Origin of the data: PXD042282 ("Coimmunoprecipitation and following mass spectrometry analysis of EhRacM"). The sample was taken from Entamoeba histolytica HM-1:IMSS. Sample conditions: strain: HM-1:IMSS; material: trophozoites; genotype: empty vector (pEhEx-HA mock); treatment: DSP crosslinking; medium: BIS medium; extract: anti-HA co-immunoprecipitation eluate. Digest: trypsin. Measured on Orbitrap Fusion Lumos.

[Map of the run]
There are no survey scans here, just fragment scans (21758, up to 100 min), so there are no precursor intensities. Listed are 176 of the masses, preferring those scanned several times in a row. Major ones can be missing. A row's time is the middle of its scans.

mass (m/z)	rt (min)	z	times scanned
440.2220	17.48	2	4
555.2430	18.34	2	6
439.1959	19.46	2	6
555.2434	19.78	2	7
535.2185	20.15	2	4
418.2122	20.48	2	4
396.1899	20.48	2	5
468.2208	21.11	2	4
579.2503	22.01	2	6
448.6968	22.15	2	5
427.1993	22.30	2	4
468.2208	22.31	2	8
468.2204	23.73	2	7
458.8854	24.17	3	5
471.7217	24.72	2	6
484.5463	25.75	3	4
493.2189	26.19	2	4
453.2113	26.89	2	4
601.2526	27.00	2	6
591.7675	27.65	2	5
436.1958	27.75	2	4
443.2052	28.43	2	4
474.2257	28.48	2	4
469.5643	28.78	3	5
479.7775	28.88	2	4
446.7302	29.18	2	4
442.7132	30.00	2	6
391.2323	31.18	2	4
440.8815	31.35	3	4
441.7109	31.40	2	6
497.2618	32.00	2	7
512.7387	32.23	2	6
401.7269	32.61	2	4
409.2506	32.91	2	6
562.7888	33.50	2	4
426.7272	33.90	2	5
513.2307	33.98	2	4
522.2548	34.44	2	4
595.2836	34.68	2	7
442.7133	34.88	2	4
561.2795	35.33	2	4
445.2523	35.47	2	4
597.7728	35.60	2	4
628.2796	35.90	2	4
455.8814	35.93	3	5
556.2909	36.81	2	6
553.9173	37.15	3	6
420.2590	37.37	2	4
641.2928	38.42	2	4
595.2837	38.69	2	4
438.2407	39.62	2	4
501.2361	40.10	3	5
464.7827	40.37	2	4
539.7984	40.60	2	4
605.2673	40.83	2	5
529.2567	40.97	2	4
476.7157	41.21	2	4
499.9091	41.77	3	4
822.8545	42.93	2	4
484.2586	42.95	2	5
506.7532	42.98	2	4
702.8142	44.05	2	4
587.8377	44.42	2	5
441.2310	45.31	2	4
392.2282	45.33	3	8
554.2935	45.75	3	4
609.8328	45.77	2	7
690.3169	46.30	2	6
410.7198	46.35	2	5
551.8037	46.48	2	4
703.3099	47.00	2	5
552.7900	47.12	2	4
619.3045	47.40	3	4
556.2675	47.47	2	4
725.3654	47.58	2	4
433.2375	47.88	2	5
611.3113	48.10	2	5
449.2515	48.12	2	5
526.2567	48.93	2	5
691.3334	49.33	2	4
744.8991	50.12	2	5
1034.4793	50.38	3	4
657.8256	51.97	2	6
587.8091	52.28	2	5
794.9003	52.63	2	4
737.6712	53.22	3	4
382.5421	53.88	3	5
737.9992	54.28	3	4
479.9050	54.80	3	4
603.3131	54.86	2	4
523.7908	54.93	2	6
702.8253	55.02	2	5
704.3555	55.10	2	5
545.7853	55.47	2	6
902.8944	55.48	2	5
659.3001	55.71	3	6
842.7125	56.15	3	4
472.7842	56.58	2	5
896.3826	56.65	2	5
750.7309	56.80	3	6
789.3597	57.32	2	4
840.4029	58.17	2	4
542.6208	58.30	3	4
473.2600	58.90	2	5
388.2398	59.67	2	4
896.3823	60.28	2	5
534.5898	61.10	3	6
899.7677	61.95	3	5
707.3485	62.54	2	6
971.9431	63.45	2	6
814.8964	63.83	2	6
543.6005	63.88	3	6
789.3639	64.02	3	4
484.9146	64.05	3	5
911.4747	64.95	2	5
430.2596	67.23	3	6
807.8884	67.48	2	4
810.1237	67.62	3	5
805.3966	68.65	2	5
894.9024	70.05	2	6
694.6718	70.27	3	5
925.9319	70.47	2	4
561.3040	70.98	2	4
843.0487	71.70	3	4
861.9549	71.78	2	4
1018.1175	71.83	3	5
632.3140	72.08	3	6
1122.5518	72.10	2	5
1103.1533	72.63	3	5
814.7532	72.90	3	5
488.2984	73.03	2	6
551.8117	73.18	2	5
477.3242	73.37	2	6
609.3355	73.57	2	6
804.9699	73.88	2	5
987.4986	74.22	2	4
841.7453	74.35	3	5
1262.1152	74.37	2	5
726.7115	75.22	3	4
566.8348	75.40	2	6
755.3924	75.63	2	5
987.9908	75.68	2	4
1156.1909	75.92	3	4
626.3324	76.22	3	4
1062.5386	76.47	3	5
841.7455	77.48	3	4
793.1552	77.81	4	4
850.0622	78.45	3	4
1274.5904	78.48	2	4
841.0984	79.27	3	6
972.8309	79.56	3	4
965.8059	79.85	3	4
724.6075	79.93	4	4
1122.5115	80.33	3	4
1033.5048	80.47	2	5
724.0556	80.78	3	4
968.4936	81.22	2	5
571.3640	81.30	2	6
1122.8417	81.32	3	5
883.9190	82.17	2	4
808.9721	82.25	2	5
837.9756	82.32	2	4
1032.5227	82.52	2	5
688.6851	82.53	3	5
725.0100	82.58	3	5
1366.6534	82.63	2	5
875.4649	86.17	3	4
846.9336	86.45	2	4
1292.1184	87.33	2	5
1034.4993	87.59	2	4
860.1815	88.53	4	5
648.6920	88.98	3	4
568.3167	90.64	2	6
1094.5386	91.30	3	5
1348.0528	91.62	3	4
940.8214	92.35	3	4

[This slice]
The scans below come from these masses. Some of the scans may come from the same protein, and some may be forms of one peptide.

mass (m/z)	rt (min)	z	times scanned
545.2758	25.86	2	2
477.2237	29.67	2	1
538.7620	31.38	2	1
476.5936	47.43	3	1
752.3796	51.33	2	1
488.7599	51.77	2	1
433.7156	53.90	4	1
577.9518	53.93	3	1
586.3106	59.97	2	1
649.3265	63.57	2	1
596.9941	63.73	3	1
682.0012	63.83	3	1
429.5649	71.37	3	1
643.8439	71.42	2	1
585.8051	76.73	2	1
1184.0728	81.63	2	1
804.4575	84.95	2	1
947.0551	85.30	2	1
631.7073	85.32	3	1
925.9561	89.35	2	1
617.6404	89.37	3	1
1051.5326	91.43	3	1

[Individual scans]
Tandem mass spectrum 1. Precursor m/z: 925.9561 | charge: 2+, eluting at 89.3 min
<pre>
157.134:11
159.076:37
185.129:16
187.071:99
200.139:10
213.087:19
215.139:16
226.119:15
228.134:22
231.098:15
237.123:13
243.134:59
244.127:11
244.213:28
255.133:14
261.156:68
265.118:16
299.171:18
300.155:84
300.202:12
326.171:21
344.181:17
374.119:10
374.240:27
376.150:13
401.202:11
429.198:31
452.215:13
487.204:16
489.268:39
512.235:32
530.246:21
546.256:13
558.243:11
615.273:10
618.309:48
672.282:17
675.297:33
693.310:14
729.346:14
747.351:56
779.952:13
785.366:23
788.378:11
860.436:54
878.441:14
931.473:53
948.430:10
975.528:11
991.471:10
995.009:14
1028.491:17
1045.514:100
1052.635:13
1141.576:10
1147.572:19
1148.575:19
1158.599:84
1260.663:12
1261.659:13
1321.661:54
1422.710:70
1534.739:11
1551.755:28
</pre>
Peak identities: 261.156 = y2 | 374.240 = y3 | 489.268 = y4 | 618.309 = y5 | 747.351 = y6 | 860.436 = y7 | 931.473 = y8 | 1045.514 = y9 | 1158.599 = y10 | 1321.661 = y11 | 1422.710 = y12 | 1551.755 = y13 | 187.071 = b2 | 300.155 = b3 | 429.198 = b4 | 530.246 = b5 | 693.310 = b6 | 991.471 = b9 | 244.127 = y2-NH3 | 729.346 = y6-H2O | 1028.491 = y9-NH3 | 1141.576 = y10-NH3 | 1534.739 = y13-NH3 | 512.235 = b5-H2O | 675.297 = b6-H2O | 788.378 = b7-H2O | 159.076 = a2 | 401.202 = a4 | 157.134 = int. AL-CO | 185.129 = int. AL | 200.139 = int. LN-CO | 213.087 = int. ET-H2O | 215.139 = int. LE-CO | 228.134 = int. LN | 231.098 = int. ET | 237.123 = int. TY-CO | 243.134 = int. LE | 265.118 = int. TY | 299.171 = int. LNA | 326.171 = int. LET-H2O | 344.181 = int. LET | 374.119 = int. EED | 487.204 = int. LEED
Call: DALETYLNALEEDINK (confidence 0.99)

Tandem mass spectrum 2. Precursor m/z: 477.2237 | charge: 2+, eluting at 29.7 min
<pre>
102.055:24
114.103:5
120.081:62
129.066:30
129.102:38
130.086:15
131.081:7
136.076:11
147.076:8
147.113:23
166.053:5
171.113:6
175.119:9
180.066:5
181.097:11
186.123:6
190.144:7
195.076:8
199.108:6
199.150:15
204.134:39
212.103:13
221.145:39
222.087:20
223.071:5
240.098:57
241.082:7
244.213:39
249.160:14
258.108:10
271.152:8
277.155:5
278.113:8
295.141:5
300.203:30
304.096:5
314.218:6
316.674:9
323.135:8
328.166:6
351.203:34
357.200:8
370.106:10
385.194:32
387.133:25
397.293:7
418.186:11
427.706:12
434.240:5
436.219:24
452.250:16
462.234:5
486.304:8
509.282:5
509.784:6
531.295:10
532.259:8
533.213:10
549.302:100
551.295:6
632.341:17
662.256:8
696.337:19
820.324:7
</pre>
Peak identities: 147.113 = y1 | 204.134 = y2 | 351.203 = y3 | 452.250 = y4 | 549.302 = y5 | 696.337 = y6 | 258.108 = b2 | 129.102 = y1-H2O | 130.086 = y1-NH3 | 186.123 = y2-H2O | 434.240 = y4-H2O | 531.295 = y5-H2O | 632.341 = y6-CH4SO | 240.098 = b2-H2O | 241.082 = b2-NH3 | 387.133 = b3-H2O | 102.055 = a1 | 171.113 = int. PT-CO | 181.097 = int. PT-H2O | 199.108 = int. PT | 120.081 = F immonium
Call: EQM[Oxidation]PTFGK (confidence 0.99)

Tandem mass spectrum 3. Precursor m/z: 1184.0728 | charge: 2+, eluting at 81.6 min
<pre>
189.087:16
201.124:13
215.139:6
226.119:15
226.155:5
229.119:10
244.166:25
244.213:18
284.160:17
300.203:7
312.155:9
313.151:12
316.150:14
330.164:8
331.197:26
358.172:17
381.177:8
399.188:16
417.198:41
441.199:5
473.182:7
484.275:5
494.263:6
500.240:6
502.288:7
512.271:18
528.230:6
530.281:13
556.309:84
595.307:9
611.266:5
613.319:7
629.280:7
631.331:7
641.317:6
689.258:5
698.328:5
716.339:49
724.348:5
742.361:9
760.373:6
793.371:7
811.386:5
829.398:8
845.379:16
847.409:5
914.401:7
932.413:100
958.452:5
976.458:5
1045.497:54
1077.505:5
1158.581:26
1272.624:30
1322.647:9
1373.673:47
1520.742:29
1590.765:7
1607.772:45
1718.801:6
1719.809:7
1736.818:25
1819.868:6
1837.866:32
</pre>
Peak identities: 244.166 = y2 | 331.197 = y3 | 556.309 = y5 | 716.339 = y6 | 845.379 = y7 | 932.413 = y8 | 1045.497 = y9 | 1158.581 = y10 | 1272.624 = y11 | 1373.673 = y12 | 1520.742 = y13 | 1607.772 = y14 | 1736.818 = y15 | 1837.866 = y16 | 189.087 = b2 | 417.198 = b4 | 530.281 = b5 | 631.331 = b6 | 760.373 = b7 | 847.409 = b8 | 1322.647 = b12 | 226.155 = y2-H2O | 698.328 = y6-H2O | 914.401 = y8-H2O | 1718.801 = y15-H2O | 1819.868 = y16-H2O | 284.160 = b3-H2O | 399.188 = b4-H2O | 512.271 = b5-H2O | 613.319 = b6-H2O | 742.361 = b7-H2O | 829.398 = b8-H2O | 976.458 = b9-H2O | 1077.505 = b10-H2O | 502.288 = a5 | 201.124 = int. SL | 215.139 = int. LT | 226.119 = int. PQ | 229.119 = int. LD | 312.155 = int. DLT-H2O | 313.151 = int. PQS | 316.150 = int. SLD | 330.164 = int. DLT | 473.182 = int. C[Carbamidomethyl]PQS | 1719.809 = y15-H2O M+1
Call: TSLDLTESFTNLISEC[Carbamidomethyl]PQSPK (confidence 0.99)

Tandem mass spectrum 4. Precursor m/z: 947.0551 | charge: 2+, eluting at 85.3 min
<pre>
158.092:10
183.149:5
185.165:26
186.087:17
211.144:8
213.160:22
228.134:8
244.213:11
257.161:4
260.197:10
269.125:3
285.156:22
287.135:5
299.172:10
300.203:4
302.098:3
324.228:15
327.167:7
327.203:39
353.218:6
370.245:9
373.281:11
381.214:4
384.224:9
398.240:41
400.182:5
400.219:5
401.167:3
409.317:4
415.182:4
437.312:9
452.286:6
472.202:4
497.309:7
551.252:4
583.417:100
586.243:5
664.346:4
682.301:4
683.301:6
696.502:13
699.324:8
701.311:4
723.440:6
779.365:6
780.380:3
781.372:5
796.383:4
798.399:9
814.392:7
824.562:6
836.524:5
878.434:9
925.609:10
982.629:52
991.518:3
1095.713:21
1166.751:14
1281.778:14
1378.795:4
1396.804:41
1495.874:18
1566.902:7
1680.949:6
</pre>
Peak identities: 260.197 = y2 | 373.281 = y3 | 583.417 = y5 | 696.502 = y6 | 824.562 = y7 | 925.609 = y8 | 982.629 = y9 | 1095.713 = y10 | 1166.751 = y11 | 1281.778 = y12 | 1396.804 = y13 | 1495.874 = y14 | 1566.902 = y15 | 1680.949 = y16 | 213.160 = b2 | 327.203 = b3 | 398.240 = b4 | 497.309 = b5 | 798.399 = b8 | 1378.795 = y13-H2O | 381.214 = b4-NH3 | 781.372 = b8-NH3 | 185.165 = a2 | 370.245 = a4 | 158.092 = int. NA-CO | 183.149 = int. IP-CO | 186.087 = int. NA | 211.144 = int. IP | 228.134 = int. IN | 269.125 = int. GTQ-H2O | 285.156 = int. NAV | 287.135 = int. GTQ | 299.172 = int. INA | 302.098 = int. DDA | 324.228 = int. IPL | 400.182 = int. NAVD | 400.219 = int. LGTQ | 401.167 = int. AVDD | 415.182 = int. DDAL | 437.312 = int. IPLL | 452.286 = int. QIPL
Call: VINAVDDALGTQIPLLLK (confidence 0.99)

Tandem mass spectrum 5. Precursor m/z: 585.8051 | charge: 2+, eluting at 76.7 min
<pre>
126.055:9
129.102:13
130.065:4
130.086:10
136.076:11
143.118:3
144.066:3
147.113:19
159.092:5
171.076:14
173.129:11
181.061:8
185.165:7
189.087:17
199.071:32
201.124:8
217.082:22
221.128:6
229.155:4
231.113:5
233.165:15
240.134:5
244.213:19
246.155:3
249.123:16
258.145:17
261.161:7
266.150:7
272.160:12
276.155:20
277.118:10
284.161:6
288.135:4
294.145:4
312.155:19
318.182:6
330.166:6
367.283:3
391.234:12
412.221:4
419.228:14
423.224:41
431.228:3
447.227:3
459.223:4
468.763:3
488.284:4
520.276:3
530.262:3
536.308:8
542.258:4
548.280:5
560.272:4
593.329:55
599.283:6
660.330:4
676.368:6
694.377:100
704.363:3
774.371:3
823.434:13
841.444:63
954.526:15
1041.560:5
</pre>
Peak identities: 147.113 = y1 | 276.155 = y2 | 423.224 = y3 | 536.308 = y4 | 593.329 = y5 | 694.377 = y6 | 841.444 = y7 | 954.526 = y8 | 1041.560 = y9 | 217.082 = b2 | 330.166 = b3 | 129.102 = y1-H2O | 130.086 = y1-NH3 | 258.145 = y2-H2O | 676.368 = y6-H2O | 823.434 = y7-H2O | 412.221 = y7-H2O++ | 468.763 = y8-H2O++ | 199.071 = b2-H2O | 312.155 = b3-H2O | 459.223 = b4-H2O | 560.272 = b5-H2O | 189.087 = a2 | 173.129 = int. SL-CO | 201.124 = int. SL | 221.128 = int. FT-CO | 231.113 = int. FT-H2O | 233.165 = int. LF-CO | 249.123 = int. FT | 261.161 = int. LF | 272.160 = int. TGL | 277.118 = int. FE | 318.182 = int. GLF | 419.228 = int. LFTG | 447.227 = int. GLFE
Call: ESLFTGLFEK (confidence 0.99)

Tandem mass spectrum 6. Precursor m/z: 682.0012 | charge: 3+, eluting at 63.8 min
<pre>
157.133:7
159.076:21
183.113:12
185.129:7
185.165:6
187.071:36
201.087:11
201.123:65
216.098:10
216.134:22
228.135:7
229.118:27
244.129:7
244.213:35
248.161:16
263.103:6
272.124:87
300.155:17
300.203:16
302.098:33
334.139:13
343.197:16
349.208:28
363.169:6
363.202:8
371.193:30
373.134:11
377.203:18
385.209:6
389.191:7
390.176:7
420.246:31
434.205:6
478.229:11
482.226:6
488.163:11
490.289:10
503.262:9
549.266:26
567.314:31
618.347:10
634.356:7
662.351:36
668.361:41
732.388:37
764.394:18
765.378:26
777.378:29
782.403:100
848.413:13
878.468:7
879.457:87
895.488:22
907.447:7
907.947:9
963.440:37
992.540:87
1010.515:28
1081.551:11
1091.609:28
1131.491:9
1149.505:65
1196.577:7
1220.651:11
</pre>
Peak identities: 248.161 = y2 | 349.208 = y3 | 420.246 = y4 | 567.314 = y5 | 668.361 = y6 | 782.403 = y7 | 895.488 = y8 | 1010.515 = y9 | 1081.551 = y10 | 1196.577 = y11 | 216.134 = b2 | 363.202 = b3 | 478.229 = b4 | 549.266 = b5 | 662.351 = b6 | 777.378 = b7 | 389.191 = b7++ | 848.413 = b8 | 963.440 = b9 | 482.226 = b9++ | 1149.505 = b11 | 764.394 = y7-H2O | 765.378 = y7-NH3 | 878.468 = y8-NH3 | 1131.491 = b11-H2O | 634.356 = a6 | 157.133 = int. AI-CO | 159.076 = int. DA-CO | 185.129 = int. AI | 187.071 = int. DA | 201.123 = int. ID-CO | 216.098 = int. NT | 228.135 = int. IN | 229.118 = int. ID | 263.103 = int. FD | 300.155 = int. DAI | 302.098 = int. DAD | 334.139 = int. FDA | 363.169 = int. NTF | 373.134 = int. DADA | 434.205 = int. NTFA
Call: SKFDAIDADADINTFATTK (confidence 0.99)
Probable co-eluting peptide: AAEVLFNQLTEK [z=2] - 272.124 = b3 | 371.193 = b4 | 377.203 = y3 | 490.289 = y4 | 618.347 = y5 | 732.388 = y6 | 879.457 = y7 | 992.540 = y8 | 1091.609 = y9 | 1220.651 = y10

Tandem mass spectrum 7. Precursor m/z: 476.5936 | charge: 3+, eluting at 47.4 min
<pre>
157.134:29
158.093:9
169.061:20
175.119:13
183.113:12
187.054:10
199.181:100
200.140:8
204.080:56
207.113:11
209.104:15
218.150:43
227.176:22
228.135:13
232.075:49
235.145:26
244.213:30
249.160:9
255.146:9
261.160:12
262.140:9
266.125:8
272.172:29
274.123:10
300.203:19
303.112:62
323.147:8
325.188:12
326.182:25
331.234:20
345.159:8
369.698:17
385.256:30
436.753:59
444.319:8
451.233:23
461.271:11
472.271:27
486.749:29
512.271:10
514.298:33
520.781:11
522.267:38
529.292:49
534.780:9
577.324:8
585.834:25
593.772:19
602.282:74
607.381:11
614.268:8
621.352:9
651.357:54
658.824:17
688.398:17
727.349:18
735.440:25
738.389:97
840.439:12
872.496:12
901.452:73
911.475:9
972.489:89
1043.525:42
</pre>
Peak identities: 218.150 = y2 | 331.234 = y3 | 444.319 = y4 | 607.381 = y5 | 735.440 = y6 | 872.496 = y7 | 436.753 = y7++ | 472.271 = y8++ | 529.292 = y9++ | 585.834 = y10++ | 621.352 = y11++ | 200.140 = y2-H2O | 520.781 = y9-NH3++ | 577.324 = y10-NH3++ | 169.061 = b2-H2O
Call: EGALNAHQYILAK (confidence 0.99)
Probable co-eluting peptide: ILC[Carbamidomethyl]AAYSHELPR [z=3] - 175.119 = y1 | 227.176 = b2 | 272.172 = y2 | 385.256 = y3 | 514.298 = y4 | 651.357 = y5 | 738.389 = y6 | 901.452 = y7 | 972.489 = y8 | 1043.525 = y9

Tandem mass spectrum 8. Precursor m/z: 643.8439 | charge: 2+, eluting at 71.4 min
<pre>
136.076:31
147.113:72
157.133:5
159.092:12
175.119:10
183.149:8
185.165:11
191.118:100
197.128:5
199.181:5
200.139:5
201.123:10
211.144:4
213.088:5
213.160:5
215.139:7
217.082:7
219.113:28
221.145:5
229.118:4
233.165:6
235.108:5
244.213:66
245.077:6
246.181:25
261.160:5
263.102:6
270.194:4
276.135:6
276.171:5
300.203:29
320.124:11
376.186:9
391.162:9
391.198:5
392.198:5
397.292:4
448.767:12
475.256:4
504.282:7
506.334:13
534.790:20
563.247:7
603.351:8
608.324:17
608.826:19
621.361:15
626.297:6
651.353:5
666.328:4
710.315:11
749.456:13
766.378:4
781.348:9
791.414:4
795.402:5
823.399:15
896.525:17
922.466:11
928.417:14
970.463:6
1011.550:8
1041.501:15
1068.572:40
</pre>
Peak identities: 147.113 = y1 | 246.181 = y2 | 506.334 = y4 | 621.361 = y5 | 749.456 = y6 | 896.525 = y7 | 448.767 = y7++ | 1011.550 = y8 | 1068.572 = y9 | 534.790 = y9++ | 608.324 = y10++ | 219.113 = b2 | 276.135 = b3 | 391.162 = b4 | 666.328 = b6 | 781.348 = b7 | 928.417 = b8 | 1041.501 = b9 | 603.351 = y5-H2O | 191.118 = a2 | 185.165 = int. LV-CO | 213.160 = int. LV | 233.165 = int. FL-CO | 235.108 = int. DF-CO | 261.160 = int. FL | 263.102 = int. DF | 276.171 = int. FK | 320.124 = int. FGD | 376.186 = int. DFL | 391.198 = int. DFK | 475.256 = int. DFLV | 504.282 = int. KDFL | 608.826 = y10++ M+1
Call: AFGDFKDFLVK (confidence 0.99)

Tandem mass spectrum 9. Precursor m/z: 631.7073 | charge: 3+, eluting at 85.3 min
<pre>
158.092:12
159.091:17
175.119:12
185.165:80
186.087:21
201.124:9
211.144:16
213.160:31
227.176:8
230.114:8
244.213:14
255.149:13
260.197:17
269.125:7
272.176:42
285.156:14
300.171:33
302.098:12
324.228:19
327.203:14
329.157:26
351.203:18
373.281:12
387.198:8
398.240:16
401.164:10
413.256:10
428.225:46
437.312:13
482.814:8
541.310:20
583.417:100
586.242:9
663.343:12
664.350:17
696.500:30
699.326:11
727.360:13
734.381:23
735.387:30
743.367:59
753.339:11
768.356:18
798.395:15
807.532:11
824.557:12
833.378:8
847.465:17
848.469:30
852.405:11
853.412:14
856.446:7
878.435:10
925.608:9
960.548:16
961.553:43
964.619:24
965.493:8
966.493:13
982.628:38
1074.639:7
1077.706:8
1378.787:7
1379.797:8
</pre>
Same neutral mass as scan 4, in a different charge state and at about the same time. Recurring here: scan 4's b8, y2, y3, y5, y6, y7, y8 and y9.
Peak identities: 260.197 = y2 | 373.281 = y3 | 583.417 = y5 | 696.500 = y6 | 824.557 = y7 | 925.608 = y8 | 982.628 = y9 | 213.160 = b2 | 327.203 = b3 | 398.240 = b4 | 727.360 = b7 | 798.395 = b8 | 807.532 = y7-NH3 | 964.619 = y9-H2O | 482.814 = y9-H2O++ | 1077.706 = y10-H2O | 1378.787 = y13-H2O | 185.165 = a2 | 285.156 = int. NAV | 302.098 = int. DDA | 324.228 = int. IPL | 401.164 = int. AVDD | 437.312 = int. IPLL | 1379.797 = y13-H2O M+1
Call: VINAVDDALGTQIPLLLK (confidence 0.99)
Probable co-eluting peptide: WLLLAYIPDR [z=2] - 175.119 = y1 | 300.171 = b2 | 387.198 = y3 | 413.256 = b3 | 663.343 = y5 | 734.381 = y6 | 847.465 = y7 | 960.548 = y8

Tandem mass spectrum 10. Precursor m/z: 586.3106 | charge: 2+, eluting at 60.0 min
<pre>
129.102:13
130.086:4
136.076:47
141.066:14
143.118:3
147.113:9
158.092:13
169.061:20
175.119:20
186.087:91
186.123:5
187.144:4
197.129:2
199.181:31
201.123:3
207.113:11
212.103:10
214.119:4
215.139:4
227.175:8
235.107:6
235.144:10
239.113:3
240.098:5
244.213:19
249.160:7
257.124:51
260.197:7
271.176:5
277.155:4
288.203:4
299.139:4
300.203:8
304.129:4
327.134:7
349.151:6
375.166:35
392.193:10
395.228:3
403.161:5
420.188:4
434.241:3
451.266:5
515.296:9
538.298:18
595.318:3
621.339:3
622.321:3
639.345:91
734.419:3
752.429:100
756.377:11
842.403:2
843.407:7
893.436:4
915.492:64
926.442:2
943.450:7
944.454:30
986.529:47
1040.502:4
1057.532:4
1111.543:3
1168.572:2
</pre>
Peak identities: 175.119 = y1 | 288.203 = y2 | 451.266 = y3 | 538.298 = y4 | 639.345 = y5 | 752.429 = y6 | 915.492 = y7 | 986.529 = y8 | 186.087 = b2 | 257.124 = b3 | 420.188 = b4 | 271.176 = y2-NH3 | 434.241 = y3-NH3 | 621.339 = y5-H2O | 622.321 = y5-NH3 | 734.419 = y6-H2O | 169.061 = b2-NH3 | 239.113 = b3-H2O | 240.098 = b3-NH3 | 403.161 = b4-NH3 | 158.092 = a2 | 392.193 = a4 | 187.144 = int. IT-CO | 197.129 = int. IT-H2O | 207.113 = int. AY-CO | 215.139 = int. IT | 235.107 = int. AY | 249.160 = int. YI-CO | 277.155 = int. YI | 349.151 = int. NAY | 136.076 = Y immonium
Call: ANAYITSYLR (confidence 0.99)

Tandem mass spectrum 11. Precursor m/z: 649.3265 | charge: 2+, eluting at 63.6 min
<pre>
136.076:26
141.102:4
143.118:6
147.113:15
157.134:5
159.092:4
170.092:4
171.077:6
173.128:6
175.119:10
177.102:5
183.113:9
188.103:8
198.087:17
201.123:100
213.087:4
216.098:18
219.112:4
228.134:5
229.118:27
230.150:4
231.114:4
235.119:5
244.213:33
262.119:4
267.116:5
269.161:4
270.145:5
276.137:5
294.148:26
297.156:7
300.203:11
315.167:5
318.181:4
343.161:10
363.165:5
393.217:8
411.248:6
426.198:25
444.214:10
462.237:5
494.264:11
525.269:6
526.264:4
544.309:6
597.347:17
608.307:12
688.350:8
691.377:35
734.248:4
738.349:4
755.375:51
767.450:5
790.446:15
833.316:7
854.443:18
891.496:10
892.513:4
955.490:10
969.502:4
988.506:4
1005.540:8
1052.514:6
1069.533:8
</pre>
Peak identities: 147.113 = y1 | 294.148 = y2 | 393.217 = y3 | 494.264 = y4 | 608.307 = y5 | 755.375 = y6 | 854.443 = y7 | 955.490 = y8 | 1069.533 = y9 | 229.118 = b2 | 343.161 = b3 | 230.150 = y2-CH4SO | 276.137 = y2-H2O | 544.309 = y5-CH4SO | 691.377 = y6-CH4SO | 738.349 = y6-NH3 | 790.446 = y7-CH4SO | 891.496 = y8-CH4SO | 1005.540 = y9-CH4SO | 1052.514 = y9-NH3 | 526.264 = y9-H2O++ | 426.198 = b4-H2O | 525.269 = b5-H2O | 201.123 = a2 | 315.167 = a3 | 188.103 = int. NT-CO | 198.087 = int. NT-H2O | 216.098 = int. NT | 228.134 = int. LN | 262.119 = int. FN | 363.165 = int. FNT | 462.237 = int. NTVF
Call: DLNTVFNTVM[Oxidation]K (confidence 0.99)

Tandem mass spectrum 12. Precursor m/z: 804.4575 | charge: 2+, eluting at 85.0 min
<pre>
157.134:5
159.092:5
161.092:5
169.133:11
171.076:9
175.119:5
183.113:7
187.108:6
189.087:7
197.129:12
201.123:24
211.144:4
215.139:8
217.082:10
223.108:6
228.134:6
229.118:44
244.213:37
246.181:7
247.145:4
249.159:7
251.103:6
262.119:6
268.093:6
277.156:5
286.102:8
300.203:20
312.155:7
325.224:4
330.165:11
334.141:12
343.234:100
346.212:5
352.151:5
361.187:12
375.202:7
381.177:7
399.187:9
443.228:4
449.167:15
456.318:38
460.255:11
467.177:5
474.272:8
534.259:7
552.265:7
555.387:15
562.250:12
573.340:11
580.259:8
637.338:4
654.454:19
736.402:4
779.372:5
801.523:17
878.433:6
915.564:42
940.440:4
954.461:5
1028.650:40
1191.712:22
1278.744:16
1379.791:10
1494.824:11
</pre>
Peak identities: 246.181 = y2 | 343.234 = y3 | 456.318 = y4 | 555.387 = y5 | 654.454 = y6 | 801.523 = y7 | 915.564 = y8 | 1028.650 = y9 | 1191.712 = y10 | 1278.744 = y11 | 1379.791 = y12 | 1494.824 = y13 | 229.118 = b2 | 330.165 = b3 | 580.259 = b5 | 954.461 = b8 | 325.224 = y3-H2O | 312.155 = b3-H2O | 399.187 = b4-H2O | 562.250 = b5-H2O | 201.123 = a2 | 552.265 = a5 | 161.092 = int. TS-CO | 169.133 = int. PV-CO | 171.076 = int. TS-H2O | 189.087 = int. TS | 197.129 = int. PV | 211.144 = int. LP | 217.082 = int. DT | 223.108 = int. SY-CO | 228.134 = int. LN | 247.145 = int. FV | 249.159 = int. YL-CO | 251.103 = int. SY | 262.119 = int. NF | 277.156 = int. YL | 334.141 = int. TSY-H2O | 346.212 = int. FVV | 352.151 = int. TSY | 361.187 = int. NFV | 375.202 = int. LNF | 460.255 = int. NFVV | 467.177 = int. DTSY | 474.272 = int. LNFV
Call: IDTSYLNFVVLPVK (confidence 0.99)

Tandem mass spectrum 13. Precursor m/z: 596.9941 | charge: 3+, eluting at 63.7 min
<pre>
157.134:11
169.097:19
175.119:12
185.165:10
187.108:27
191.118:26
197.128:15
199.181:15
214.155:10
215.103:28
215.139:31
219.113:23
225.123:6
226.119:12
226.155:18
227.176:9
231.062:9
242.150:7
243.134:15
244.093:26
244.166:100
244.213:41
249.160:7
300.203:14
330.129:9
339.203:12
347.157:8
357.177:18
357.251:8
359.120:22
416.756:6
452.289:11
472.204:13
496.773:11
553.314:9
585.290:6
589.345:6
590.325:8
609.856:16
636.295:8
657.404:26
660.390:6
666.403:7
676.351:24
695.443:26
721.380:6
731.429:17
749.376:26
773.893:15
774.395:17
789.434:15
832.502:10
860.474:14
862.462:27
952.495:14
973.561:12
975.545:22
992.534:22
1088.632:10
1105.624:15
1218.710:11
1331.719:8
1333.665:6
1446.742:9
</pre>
Peak identities: 244.166 = y2 | 357.251 = y3 | 695.443 = y6 | 832.502 = y7 | 416.756 = y7++ | 992.534 = y8 | 496.773 = y8++ | 1105.624 = y9 | 553.314 = y9++ | 1218.710 = y10 | 609.856 = y10++ | 666.403 = y11++ | 215.103 = b2 | 330.129 = b3 | 226.155 = y2-H2O | 187.108 = a2 | 339.203 = int. PQI | 357.177 = int. DQL | 359.120 = int. DDQ | 452.289 = int. PQII | 472.204 = int. DDQL
Call: VDDQLLIC[Carbamidomethyl]HPQIIPK (confidence 0.99)
Probable co-eluting peptide: AFLEATAEVIK [z=2] - 219.113 = b2 | 660.390 = y6 | 731.429 = y7 | 860.474 = y8 | 973.561 = y9

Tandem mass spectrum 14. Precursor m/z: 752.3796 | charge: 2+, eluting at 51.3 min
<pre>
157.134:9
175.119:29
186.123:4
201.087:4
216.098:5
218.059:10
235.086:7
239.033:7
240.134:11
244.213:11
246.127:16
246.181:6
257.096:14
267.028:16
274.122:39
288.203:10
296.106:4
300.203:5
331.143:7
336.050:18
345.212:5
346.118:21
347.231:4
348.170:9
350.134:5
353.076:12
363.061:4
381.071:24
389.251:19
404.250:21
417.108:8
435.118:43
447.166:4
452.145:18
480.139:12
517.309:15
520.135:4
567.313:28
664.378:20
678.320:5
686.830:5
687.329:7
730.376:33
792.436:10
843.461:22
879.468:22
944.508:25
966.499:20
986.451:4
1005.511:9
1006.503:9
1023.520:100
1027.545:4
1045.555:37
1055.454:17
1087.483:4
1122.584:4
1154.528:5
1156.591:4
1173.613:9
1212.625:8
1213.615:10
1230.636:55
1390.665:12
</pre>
Peak identities: 246.181 = y2 | 347.231 = y3 | 404.250 = y4 | 567.313 = y5 | 730.376 = y6 | 843.461 = y7 | 944.508 = y8 | 1045.555 = y9 | 1173.613 = y10 | 1230.636 = y11 | 1390.665 = y12 | 274.122 = b2 | 331.143 = b3 | 1027.545 = y9-H2O | 1156.591 = y10-NH3 | 1212.625 = y11-H2O | 1213.615 = y11-NH3 | 686.830 = y12-H2O++ | 687.329 = y12-NH3++ | 246.127 = a2 | 346.118 = int. C[Carbamidomethyl]GQ | 447.166 = int. C[Carbamidomethyl]GQT
Call: IC[Carbamidomethyl]GQTTLYYGTVK (confidence 0.99)

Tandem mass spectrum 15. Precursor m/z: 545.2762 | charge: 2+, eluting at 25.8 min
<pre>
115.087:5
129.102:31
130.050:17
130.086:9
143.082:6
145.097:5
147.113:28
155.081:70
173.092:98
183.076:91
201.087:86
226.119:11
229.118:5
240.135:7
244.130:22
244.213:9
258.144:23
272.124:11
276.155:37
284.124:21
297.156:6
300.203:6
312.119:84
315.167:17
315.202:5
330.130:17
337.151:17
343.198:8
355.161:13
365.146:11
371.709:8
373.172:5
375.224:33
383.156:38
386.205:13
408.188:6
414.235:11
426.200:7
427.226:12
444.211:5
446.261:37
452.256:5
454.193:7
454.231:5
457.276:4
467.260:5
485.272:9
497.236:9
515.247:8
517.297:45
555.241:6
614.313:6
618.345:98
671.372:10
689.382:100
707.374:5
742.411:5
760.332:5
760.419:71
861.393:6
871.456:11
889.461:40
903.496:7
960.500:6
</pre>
Peak identities: 147.113 = y1 | 276.155 = y2 | 375.224 = y3 | 446.261 = y4 | 517.297 = y5 | 618.345 = y6 | 689.382 = y7 | 760.419 = y8 | 889.461 = y9 | 960.500 = y10 | 201.087 = b2 | 330.130 = b3 | 129.102 = y1-H2O | 130.086 = y1-NH3 | 258.144 = y2-H2O | 671.372 = y7-H2O | 742.411 = y8-H2O | 371.709 = y8-H2O++ | 871.456 = y9-H2O | 183.076 = b2-H2O | 312.119 = b3-H2O | 383.156 = b4-H2O | 454.193 = b5-H2O | 555.241 = b6-H2O | 173.092 = a2 | 115.087 = int. AA-CO | 143.082 = int. AA | 226.119 = int. AAT-H2O | 229.118 = int. VE | 244.130 = int. AAT | 272.124 = int. AEA | 315.167 = int. AATA | 343.198 = int. TAAV | 373.172 = int. EAAT
Call: EAEAATAAVEK (confidence 0.99)

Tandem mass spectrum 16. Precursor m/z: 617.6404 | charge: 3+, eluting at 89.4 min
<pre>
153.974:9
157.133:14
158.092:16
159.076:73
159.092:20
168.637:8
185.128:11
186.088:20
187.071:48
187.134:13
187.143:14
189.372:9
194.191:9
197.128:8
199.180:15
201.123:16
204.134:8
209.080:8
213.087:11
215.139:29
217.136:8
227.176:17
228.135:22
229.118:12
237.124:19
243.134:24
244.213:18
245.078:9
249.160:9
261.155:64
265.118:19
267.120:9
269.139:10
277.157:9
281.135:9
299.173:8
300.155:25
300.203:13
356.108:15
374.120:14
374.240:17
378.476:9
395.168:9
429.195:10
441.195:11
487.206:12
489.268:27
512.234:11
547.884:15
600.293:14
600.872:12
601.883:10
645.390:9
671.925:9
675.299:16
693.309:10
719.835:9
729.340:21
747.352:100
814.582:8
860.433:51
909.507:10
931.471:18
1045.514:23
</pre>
Same neutral mass as scan 1, at another charge and at about the same time. The peaks in common include scan 1's b6, y2, y3, y4, y6, y7, y8 and y9.
Peak identities: 261.155 = y2 | 374.240 = y3 | 489.268 = y4 | 747.352 = y6 | 860.433 = y7 | 931.471 = y8 | 1045.514 = y9 | 187.071 = b2 | 300.155 = b3 | 429.195 = b4 | 693.309 = b6 | 600.293 = y5-H2O | 729.340 = y6-H2O | 512.234 = b5-H2O | 675.299 = b6-H2O | 159.076 = a2 | 157.133 = int. AL-CO | 158.092 = int. NA-CO | 185.128 = int. AL | 186.088 = int. NA | 201.123 = int. DI-CO | 215.139 = int. LE-CO | 228.135 = int. LN | 229.118 = int. DI | 237.124 = int. TY-CO | 243.134 = int. LE | 245.078 = int. ED | 249.160 = int. YL-CO | 265.118 = int. TY | 277.157 = int. YL | 299.173 = int. LNA | 356.108 = int. EED-H2O | 374.120 = int. EED | 487.206 = int. LEED
Call: DALETYLNALEEDINK (confidence 0.99)

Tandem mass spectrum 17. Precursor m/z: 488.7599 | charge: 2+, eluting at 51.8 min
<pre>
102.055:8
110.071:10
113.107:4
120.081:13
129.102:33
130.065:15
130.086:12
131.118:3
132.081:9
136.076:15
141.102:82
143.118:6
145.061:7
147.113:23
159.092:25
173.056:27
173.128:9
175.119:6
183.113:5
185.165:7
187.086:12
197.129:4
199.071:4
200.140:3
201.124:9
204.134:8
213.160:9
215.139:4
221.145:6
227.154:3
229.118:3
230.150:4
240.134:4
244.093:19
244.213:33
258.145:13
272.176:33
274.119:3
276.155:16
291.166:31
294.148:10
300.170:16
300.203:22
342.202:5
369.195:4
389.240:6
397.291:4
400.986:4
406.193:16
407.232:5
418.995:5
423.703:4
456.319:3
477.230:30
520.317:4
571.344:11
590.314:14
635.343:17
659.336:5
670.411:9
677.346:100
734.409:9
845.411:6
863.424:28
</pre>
Peak identities: 147.113 = y1 | 204.134 = y2 | 291.166 = y3 | 406.193 = y4 | 477.230 = y5 | 590.314 = y6 | 677.346 = y7 | 863.424 = y8 | 300.170 = b2 | 129.102 = y1-H2O | 130.086 = y1-NH3 | 659.336 = y7-H2O | 845.411 = y8-H2O | 423.703 = y8-NH3++ | 369.195 = b3-H2O | 272.176 = a2 | 145.061 = int. SG | 173.128 = int. SI-CO | 183.113 = int. SI-H2O | 201.124 = int. SI | 274.119 = int. WS | 159.092 = W immonium
Call: IWSIADSGK (confidence 0.99)

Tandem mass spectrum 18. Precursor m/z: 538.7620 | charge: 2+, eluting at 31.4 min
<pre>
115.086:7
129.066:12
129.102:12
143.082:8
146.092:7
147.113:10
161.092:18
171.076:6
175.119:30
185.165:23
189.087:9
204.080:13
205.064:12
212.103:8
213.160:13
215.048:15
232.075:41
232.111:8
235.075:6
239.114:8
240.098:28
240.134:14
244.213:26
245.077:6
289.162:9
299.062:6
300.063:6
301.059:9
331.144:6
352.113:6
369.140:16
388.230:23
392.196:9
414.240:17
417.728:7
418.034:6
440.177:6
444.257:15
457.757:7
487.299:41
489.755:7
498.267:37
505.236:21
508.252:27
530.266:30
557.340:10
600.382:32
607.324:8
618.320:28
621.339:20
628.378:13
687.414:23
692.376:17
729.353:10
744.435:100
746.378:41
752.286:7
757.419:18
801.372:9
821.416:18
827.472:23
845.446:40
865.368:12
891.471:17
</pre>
Peak identities: 175.119 = y1 | 505.236 = y4 | 618.320 = y5 | 746.378 = y6 | 845.446 = y7 | 232.075 = b2 | 331.144 = b3 | 729.353 = y6-NH3 | 204.080 = a2
Call: AC[Carbamidomethyl]VQLTNDR (confidence 0.99)

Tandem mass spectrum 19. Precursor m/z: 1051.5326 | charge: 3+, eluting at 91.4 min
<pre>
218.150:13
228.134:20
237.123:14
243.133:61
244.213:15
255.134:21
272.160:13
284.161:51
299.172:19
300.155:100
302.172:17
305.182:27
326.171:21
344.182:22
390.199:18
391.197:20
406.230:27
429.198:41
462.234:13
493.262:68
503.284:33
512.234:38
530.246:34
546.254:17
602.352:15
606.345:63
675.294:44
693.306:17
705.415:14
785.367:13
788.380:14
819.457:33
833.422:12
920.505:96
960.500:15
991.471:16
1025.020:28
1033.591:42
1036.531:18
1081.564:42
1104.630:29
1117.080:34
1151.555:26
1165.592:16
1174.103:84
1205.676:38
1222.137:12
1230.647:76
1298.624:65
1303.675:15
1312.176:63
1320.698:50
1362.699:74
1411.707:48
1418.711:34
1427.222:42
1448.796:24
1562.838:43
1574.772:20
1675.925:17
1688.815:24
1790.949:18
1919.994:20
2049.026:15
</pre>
Against scan 16, the neutral mass is about 1301.68 Da heavier. The peaks in common include scan 16's b3, b4 and b6. Shifted by that mass: that scan's y2 to 1562.838 (y15 here), y3 to 1675.925 (y16 here), y4 to 1790.949 (y17 here), y6 to 2049.026 (y19 here).
Peak identities: 218.150 = y2 | 305.182 = y3 | 406.230 = y4 | 493.262 = y5 | 606.345 = y6 | 705.415 = y7 | 819.457 = y8 | 920.505 = y9 | 1033.591 = y10 | 1104.630 = y11 | 1205.676 = y12 | 1320.698 = y13 | 1448.796 = y14 | 1562.838 = y15 | 1675.925 = y16 | 1790.949 = y17 | 1919.994 = y18 | 960.500 = y18++ | 2049.026 = y19 | 1025.020 = y19++ | 1081.564 = y20++ | 1117.080 = y21++ | 1174.103 = y22++ | 1230.647 = y23++ | 1312.176 = y24++ | 1362.699 = y25++ | 1427.222 = y26++ | 300.155 = b3 | 429.198 = b4 | 530.246 = b5 | 693.306 = b6 | 991.471 = b9 | 1303.675 = y13-NH3 | 1165.592 = y22-NH3++ | 1222.137 = y23-NH3++ | 1418.711 = y26-NH3++ | 512.234 = b5-H2O | 675.294 = b6-H2O | 788.380 = b7-H2O | 272.160 = a3 | 228.134 = int. LN | 243.133 = int. LE | 299.172 = int. LNA | 326.171 = int. LET-H2O | 344.182 = int. LET | 391.197 = int. YLN | 462.234 = int. YLNA
Call: DALETYLNALEEDINKDTAITNVLSTSAK (confidence 0.99)
Probable co-eluting peptide: STLLNYLFDTDFAVLNEK [z=2] - 302.172 = b3 | 390.199 = y3 | 503.284 = y4 | 602.352 = y5 | 1036.531 = y9 | 1151.555 = y10 | 1298.624 = y11 | 1411.707 = y12 | 1574.772 = y13 | 1688.815 = y14

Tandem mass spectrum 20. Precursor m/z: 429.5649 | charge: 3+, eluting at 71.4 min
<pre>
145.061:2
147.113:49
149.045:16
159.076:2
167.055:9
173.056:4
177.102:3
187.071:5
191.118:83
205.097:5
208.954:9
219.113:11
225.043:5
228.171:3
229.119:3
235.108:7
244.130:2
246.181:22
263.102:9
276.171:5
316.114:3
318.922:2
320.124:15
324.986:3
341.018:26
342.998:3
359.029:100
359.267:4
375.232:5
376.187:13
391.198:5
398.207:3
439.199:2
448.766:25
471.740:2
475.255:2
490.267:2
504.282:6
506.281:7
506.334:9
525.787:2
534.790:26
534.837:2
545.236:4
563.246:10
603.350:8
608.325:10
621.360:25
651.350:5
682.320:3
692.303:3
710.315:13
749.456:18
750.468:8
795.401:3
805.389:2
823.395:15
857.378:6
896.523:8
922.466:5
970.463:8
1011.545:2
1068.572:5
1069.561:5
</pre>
Same neutral mass as scan 8, at another charge and at about the same time. The peaks in common include that scan's y5, y6, y7, y7++, y8, y9, y9++ and y10++.
Peak identities: 147.113 = y1 | 246.181 = y2 | 359.267 = y3 | 506.334 = y4 | 621.360 = y5 | 749.456 = y6 | 375.232 = y6++ | 896.523 = y7 | 448.766 = y7++ | 1011.545 = y8 | 506.281 = y8++ | 1068.572 = y9 | 534.790 = y9++ | 608.325 = y10++ | 219.113 = b2 | 228.171 = y2-H2O | 603.350 = y5-H2O | 525.787 = y9-H2O++ | 191.118 = a2 | 145.061 = int. GD-CO | 173.056 = int. GD | 177.102 = int. FG-CO | 205.097 = int. FG | 235.108 = int. DF-CO | 244.130 = int. KD | 263.102 = int. DF | 276.171 = int. FK | 320.124 = int. FGD | 376.187 = int. DFL | 391.198 = int. DFK | 475.255 = int. DFLV | 504.282 = int. KDFL
Call: AFGDFKDFLVK (confidence 0.99)

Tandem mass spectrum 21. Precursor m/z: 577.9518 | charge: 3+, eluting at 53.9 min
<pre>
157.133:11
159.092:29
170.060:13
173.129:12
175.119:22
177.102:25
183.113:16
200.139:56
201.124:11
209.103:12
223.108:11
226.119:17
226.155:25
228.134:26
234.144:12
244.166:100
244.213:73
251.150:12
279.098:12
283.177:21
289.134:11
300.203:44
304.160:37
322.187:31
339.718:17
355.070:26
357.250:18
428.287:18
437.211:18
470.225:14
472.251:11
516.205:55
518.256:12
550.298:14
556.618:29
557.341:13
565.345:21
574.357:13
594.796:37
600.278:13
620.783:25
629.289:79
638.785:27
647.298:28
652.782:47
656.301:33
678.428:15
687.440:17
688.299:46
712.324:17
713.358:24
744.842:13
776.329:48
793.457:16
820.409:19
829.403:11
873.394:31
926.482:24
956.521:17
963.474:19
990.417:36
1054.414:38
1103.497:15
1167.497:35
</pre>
Peak identities: 244.166 = y2 | 357.250 = y3 | 428.287 = y4 | 565.345 = y5 | 283.177 = y5++ | 678.428 = y6 | 339.718 = y6++ | 793.457 = y7 | 956.521 = y8 | 516.205 = b4 | 629.289 = b5 | 776.329 = b6 | 1054.414 = b8 | 1167.497 = b9 | 652.782 = b10++ | 688.299 = b11++ | 744.842 = b12++ | 226.155 = y2-H2O | 712.324 = b6-CH4SO | 990.417 = b8-CH4SO | 1103.497 = b9-CH4SO | 556.618 = precursor-CH4SO+++ | 322.187 = int. LHA | 437.211 = int. DLHA
Call: ERDDLM[Oxidation]YDLHALPK (confidence 0.99)

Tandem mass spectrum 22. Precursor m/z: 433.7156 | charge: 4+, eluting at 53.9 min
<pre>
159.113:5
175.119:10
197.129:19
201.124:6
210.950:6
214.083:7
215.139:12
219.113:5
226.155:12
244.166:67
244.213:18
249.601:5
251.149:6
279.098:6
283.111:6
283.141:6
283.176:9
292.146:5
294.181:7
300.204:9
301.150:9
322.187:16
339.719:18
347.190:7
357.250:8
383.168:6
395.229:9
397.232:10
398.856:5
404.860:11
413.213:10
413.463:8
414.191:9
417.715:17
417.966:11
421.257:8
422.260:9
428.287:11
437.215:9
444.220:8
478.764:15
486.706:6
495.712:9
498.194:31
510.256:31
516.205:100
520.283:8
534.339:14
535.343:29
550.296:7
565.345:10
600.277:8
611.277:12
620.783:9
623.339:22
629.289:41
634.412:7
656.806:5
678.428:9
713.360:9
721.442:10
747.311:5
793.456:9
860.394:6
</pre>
Same neutral mass as scan 21, in a different charge state and at about the same time. Recurring here: scan 21's y2, y3, y4, y5, y5++, y6, y6++ and y7.
Peak identities: 244.166 = y2 | 357.250 = y3 | 428.287 = y4 | 565.345 = y5 | 283.176 = y5++ | 678.428 = y6 | 339.719 = y6++ | 793.456 = y7 | 397.232 = y7++ | 478.764 = y8++ | 516.205 = b4 | 629.289 = b5 | 226.155 = y2-H2O | 383.168 = b3-H2O | 498.194 = b4-H2O | 249.601 = b4-H2O++ | 611.277 = b5-H2O | 417.715 = precursor-CH4SO++++ | 251.149 = int. LH | 279.098 = int. YD | 322.187 = int. LHA | 437.215 = int. DLHA | 417.966 = precursor-CH4SO++++ M+1
Call: ERDDLM[Oxidation]YDLHALPK (confidence 0.99)

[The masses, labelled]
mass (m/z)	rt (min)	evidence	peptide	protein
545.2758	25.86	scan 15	EAEAATAAVEK	Variant sh3 domain containing protein (C4LSX5)
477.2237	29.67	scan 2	EQM[Oxidation]PTFGK	Receptor mediated endocytosis protein, putative (C4M131)
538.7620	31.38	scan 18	AC[Carbamidomethyl]VQLTNDR	Variant sh3 domain containing protein (C4LSX5)
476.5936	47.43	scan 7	EGALNAHQYILAK	Receptor mediated endocytosis protein, putative (C4M131)
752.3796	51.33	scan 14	IC[Carbamidomethyl]GQTTLYYGTVK	Variant sh3 domain containing protein (C4LSX5)
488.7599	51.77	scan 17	IWSIADSGK	Receptor mediated endocytosis protein, putative (C4M131)
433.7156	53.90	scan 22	ERDDLM[Oxidation]YDLHALPK	Receptor mediated endocytosis protein, putative (C4M131)
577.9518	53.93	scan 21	ERDDLM[Oxidation]YDLHALPK	Receptor mediated endocytosis protein, putative (C4M131)
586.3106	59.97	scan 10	ANAYITSYLR	Receptor mediated endocytosis protein, putative (C4M131)
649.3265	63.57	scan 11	DLNTVFNTVM[Oxidation]K	Receptor mediated endocytosis protein, putative (C4M131)
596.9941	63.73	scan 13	VDDQLLIC[Carbamidomethyl]HPQIIPK	Uncharacterized protein (C4M400)
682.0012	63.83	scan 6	SKFDAIDADADINTFATTK	Variant sh3 domain containing protein (C4LSX5)
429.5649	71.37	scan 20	AFGDFKDFLVK	Variant sh3 domain containing protein (C4LSX5)
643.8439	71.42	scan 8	AFGDFKDFLVK	Variant sh3 domain containing protein (C4LSX5)
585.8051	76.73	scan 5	ESLFTGLFEK	Receptor mediated endocytosis protein, putative (C4M131)
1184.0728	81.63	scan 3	TSLDLTESFTNLISEC[Carbamidomethyl]PQSPK	Uncharacterized protein (C4M400)
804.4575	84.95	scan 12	IDTSYLNFVVLPVK	Uncharacterized protein (C4M400)
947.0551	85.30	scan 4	VINAVDDALGTQIPLLLK	Receptor mediated endocytosis protein, putative (C4M131)
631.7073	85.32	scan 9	VINAVDDALGTQIPLLLK	Receptor mediated endocytosis protein, putative (C4M131)
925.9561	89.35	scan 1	DALETYLNALEEDINK	Variant sh3 domain containing protein (C4LSX5)
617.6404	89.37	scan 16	DALETYLNALEEDINK	Variant sh3 domain containing protein (C4LSX5)
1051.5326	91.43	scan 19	DALETYLNALEEDINKDTAITNVLSTSAK	Variant sh3 domain containing protein (C4LSX5)

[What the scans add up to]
- Scans 1, 6, 8, 14, 15, 16, 18, 19 and 20: 7 peptides of Variant sh3 domain containing protein (EHI_148050, C4LSX5). These scans cover residues 24-34, 58-99, 146-156, 191-199 and 253-271 of its 393 residues.
- Scans 2, 4, 5, 7, 9, 10, 11, 17, 21 and 22: 8 peptides of Receptor mediated endocytosis protein, putative (EHI_105270, C4M131). These scans cover residues 261-284, 303-320, 330-340, 374-391 and 466-487 of its 507 residues.
- Scans 3, 12 and 13: 3 peptides of Uncharacterized protein (EHI_194850, C4M400). These scans cover residues 43-63, 253-266 and 474-488 of its 534 residues.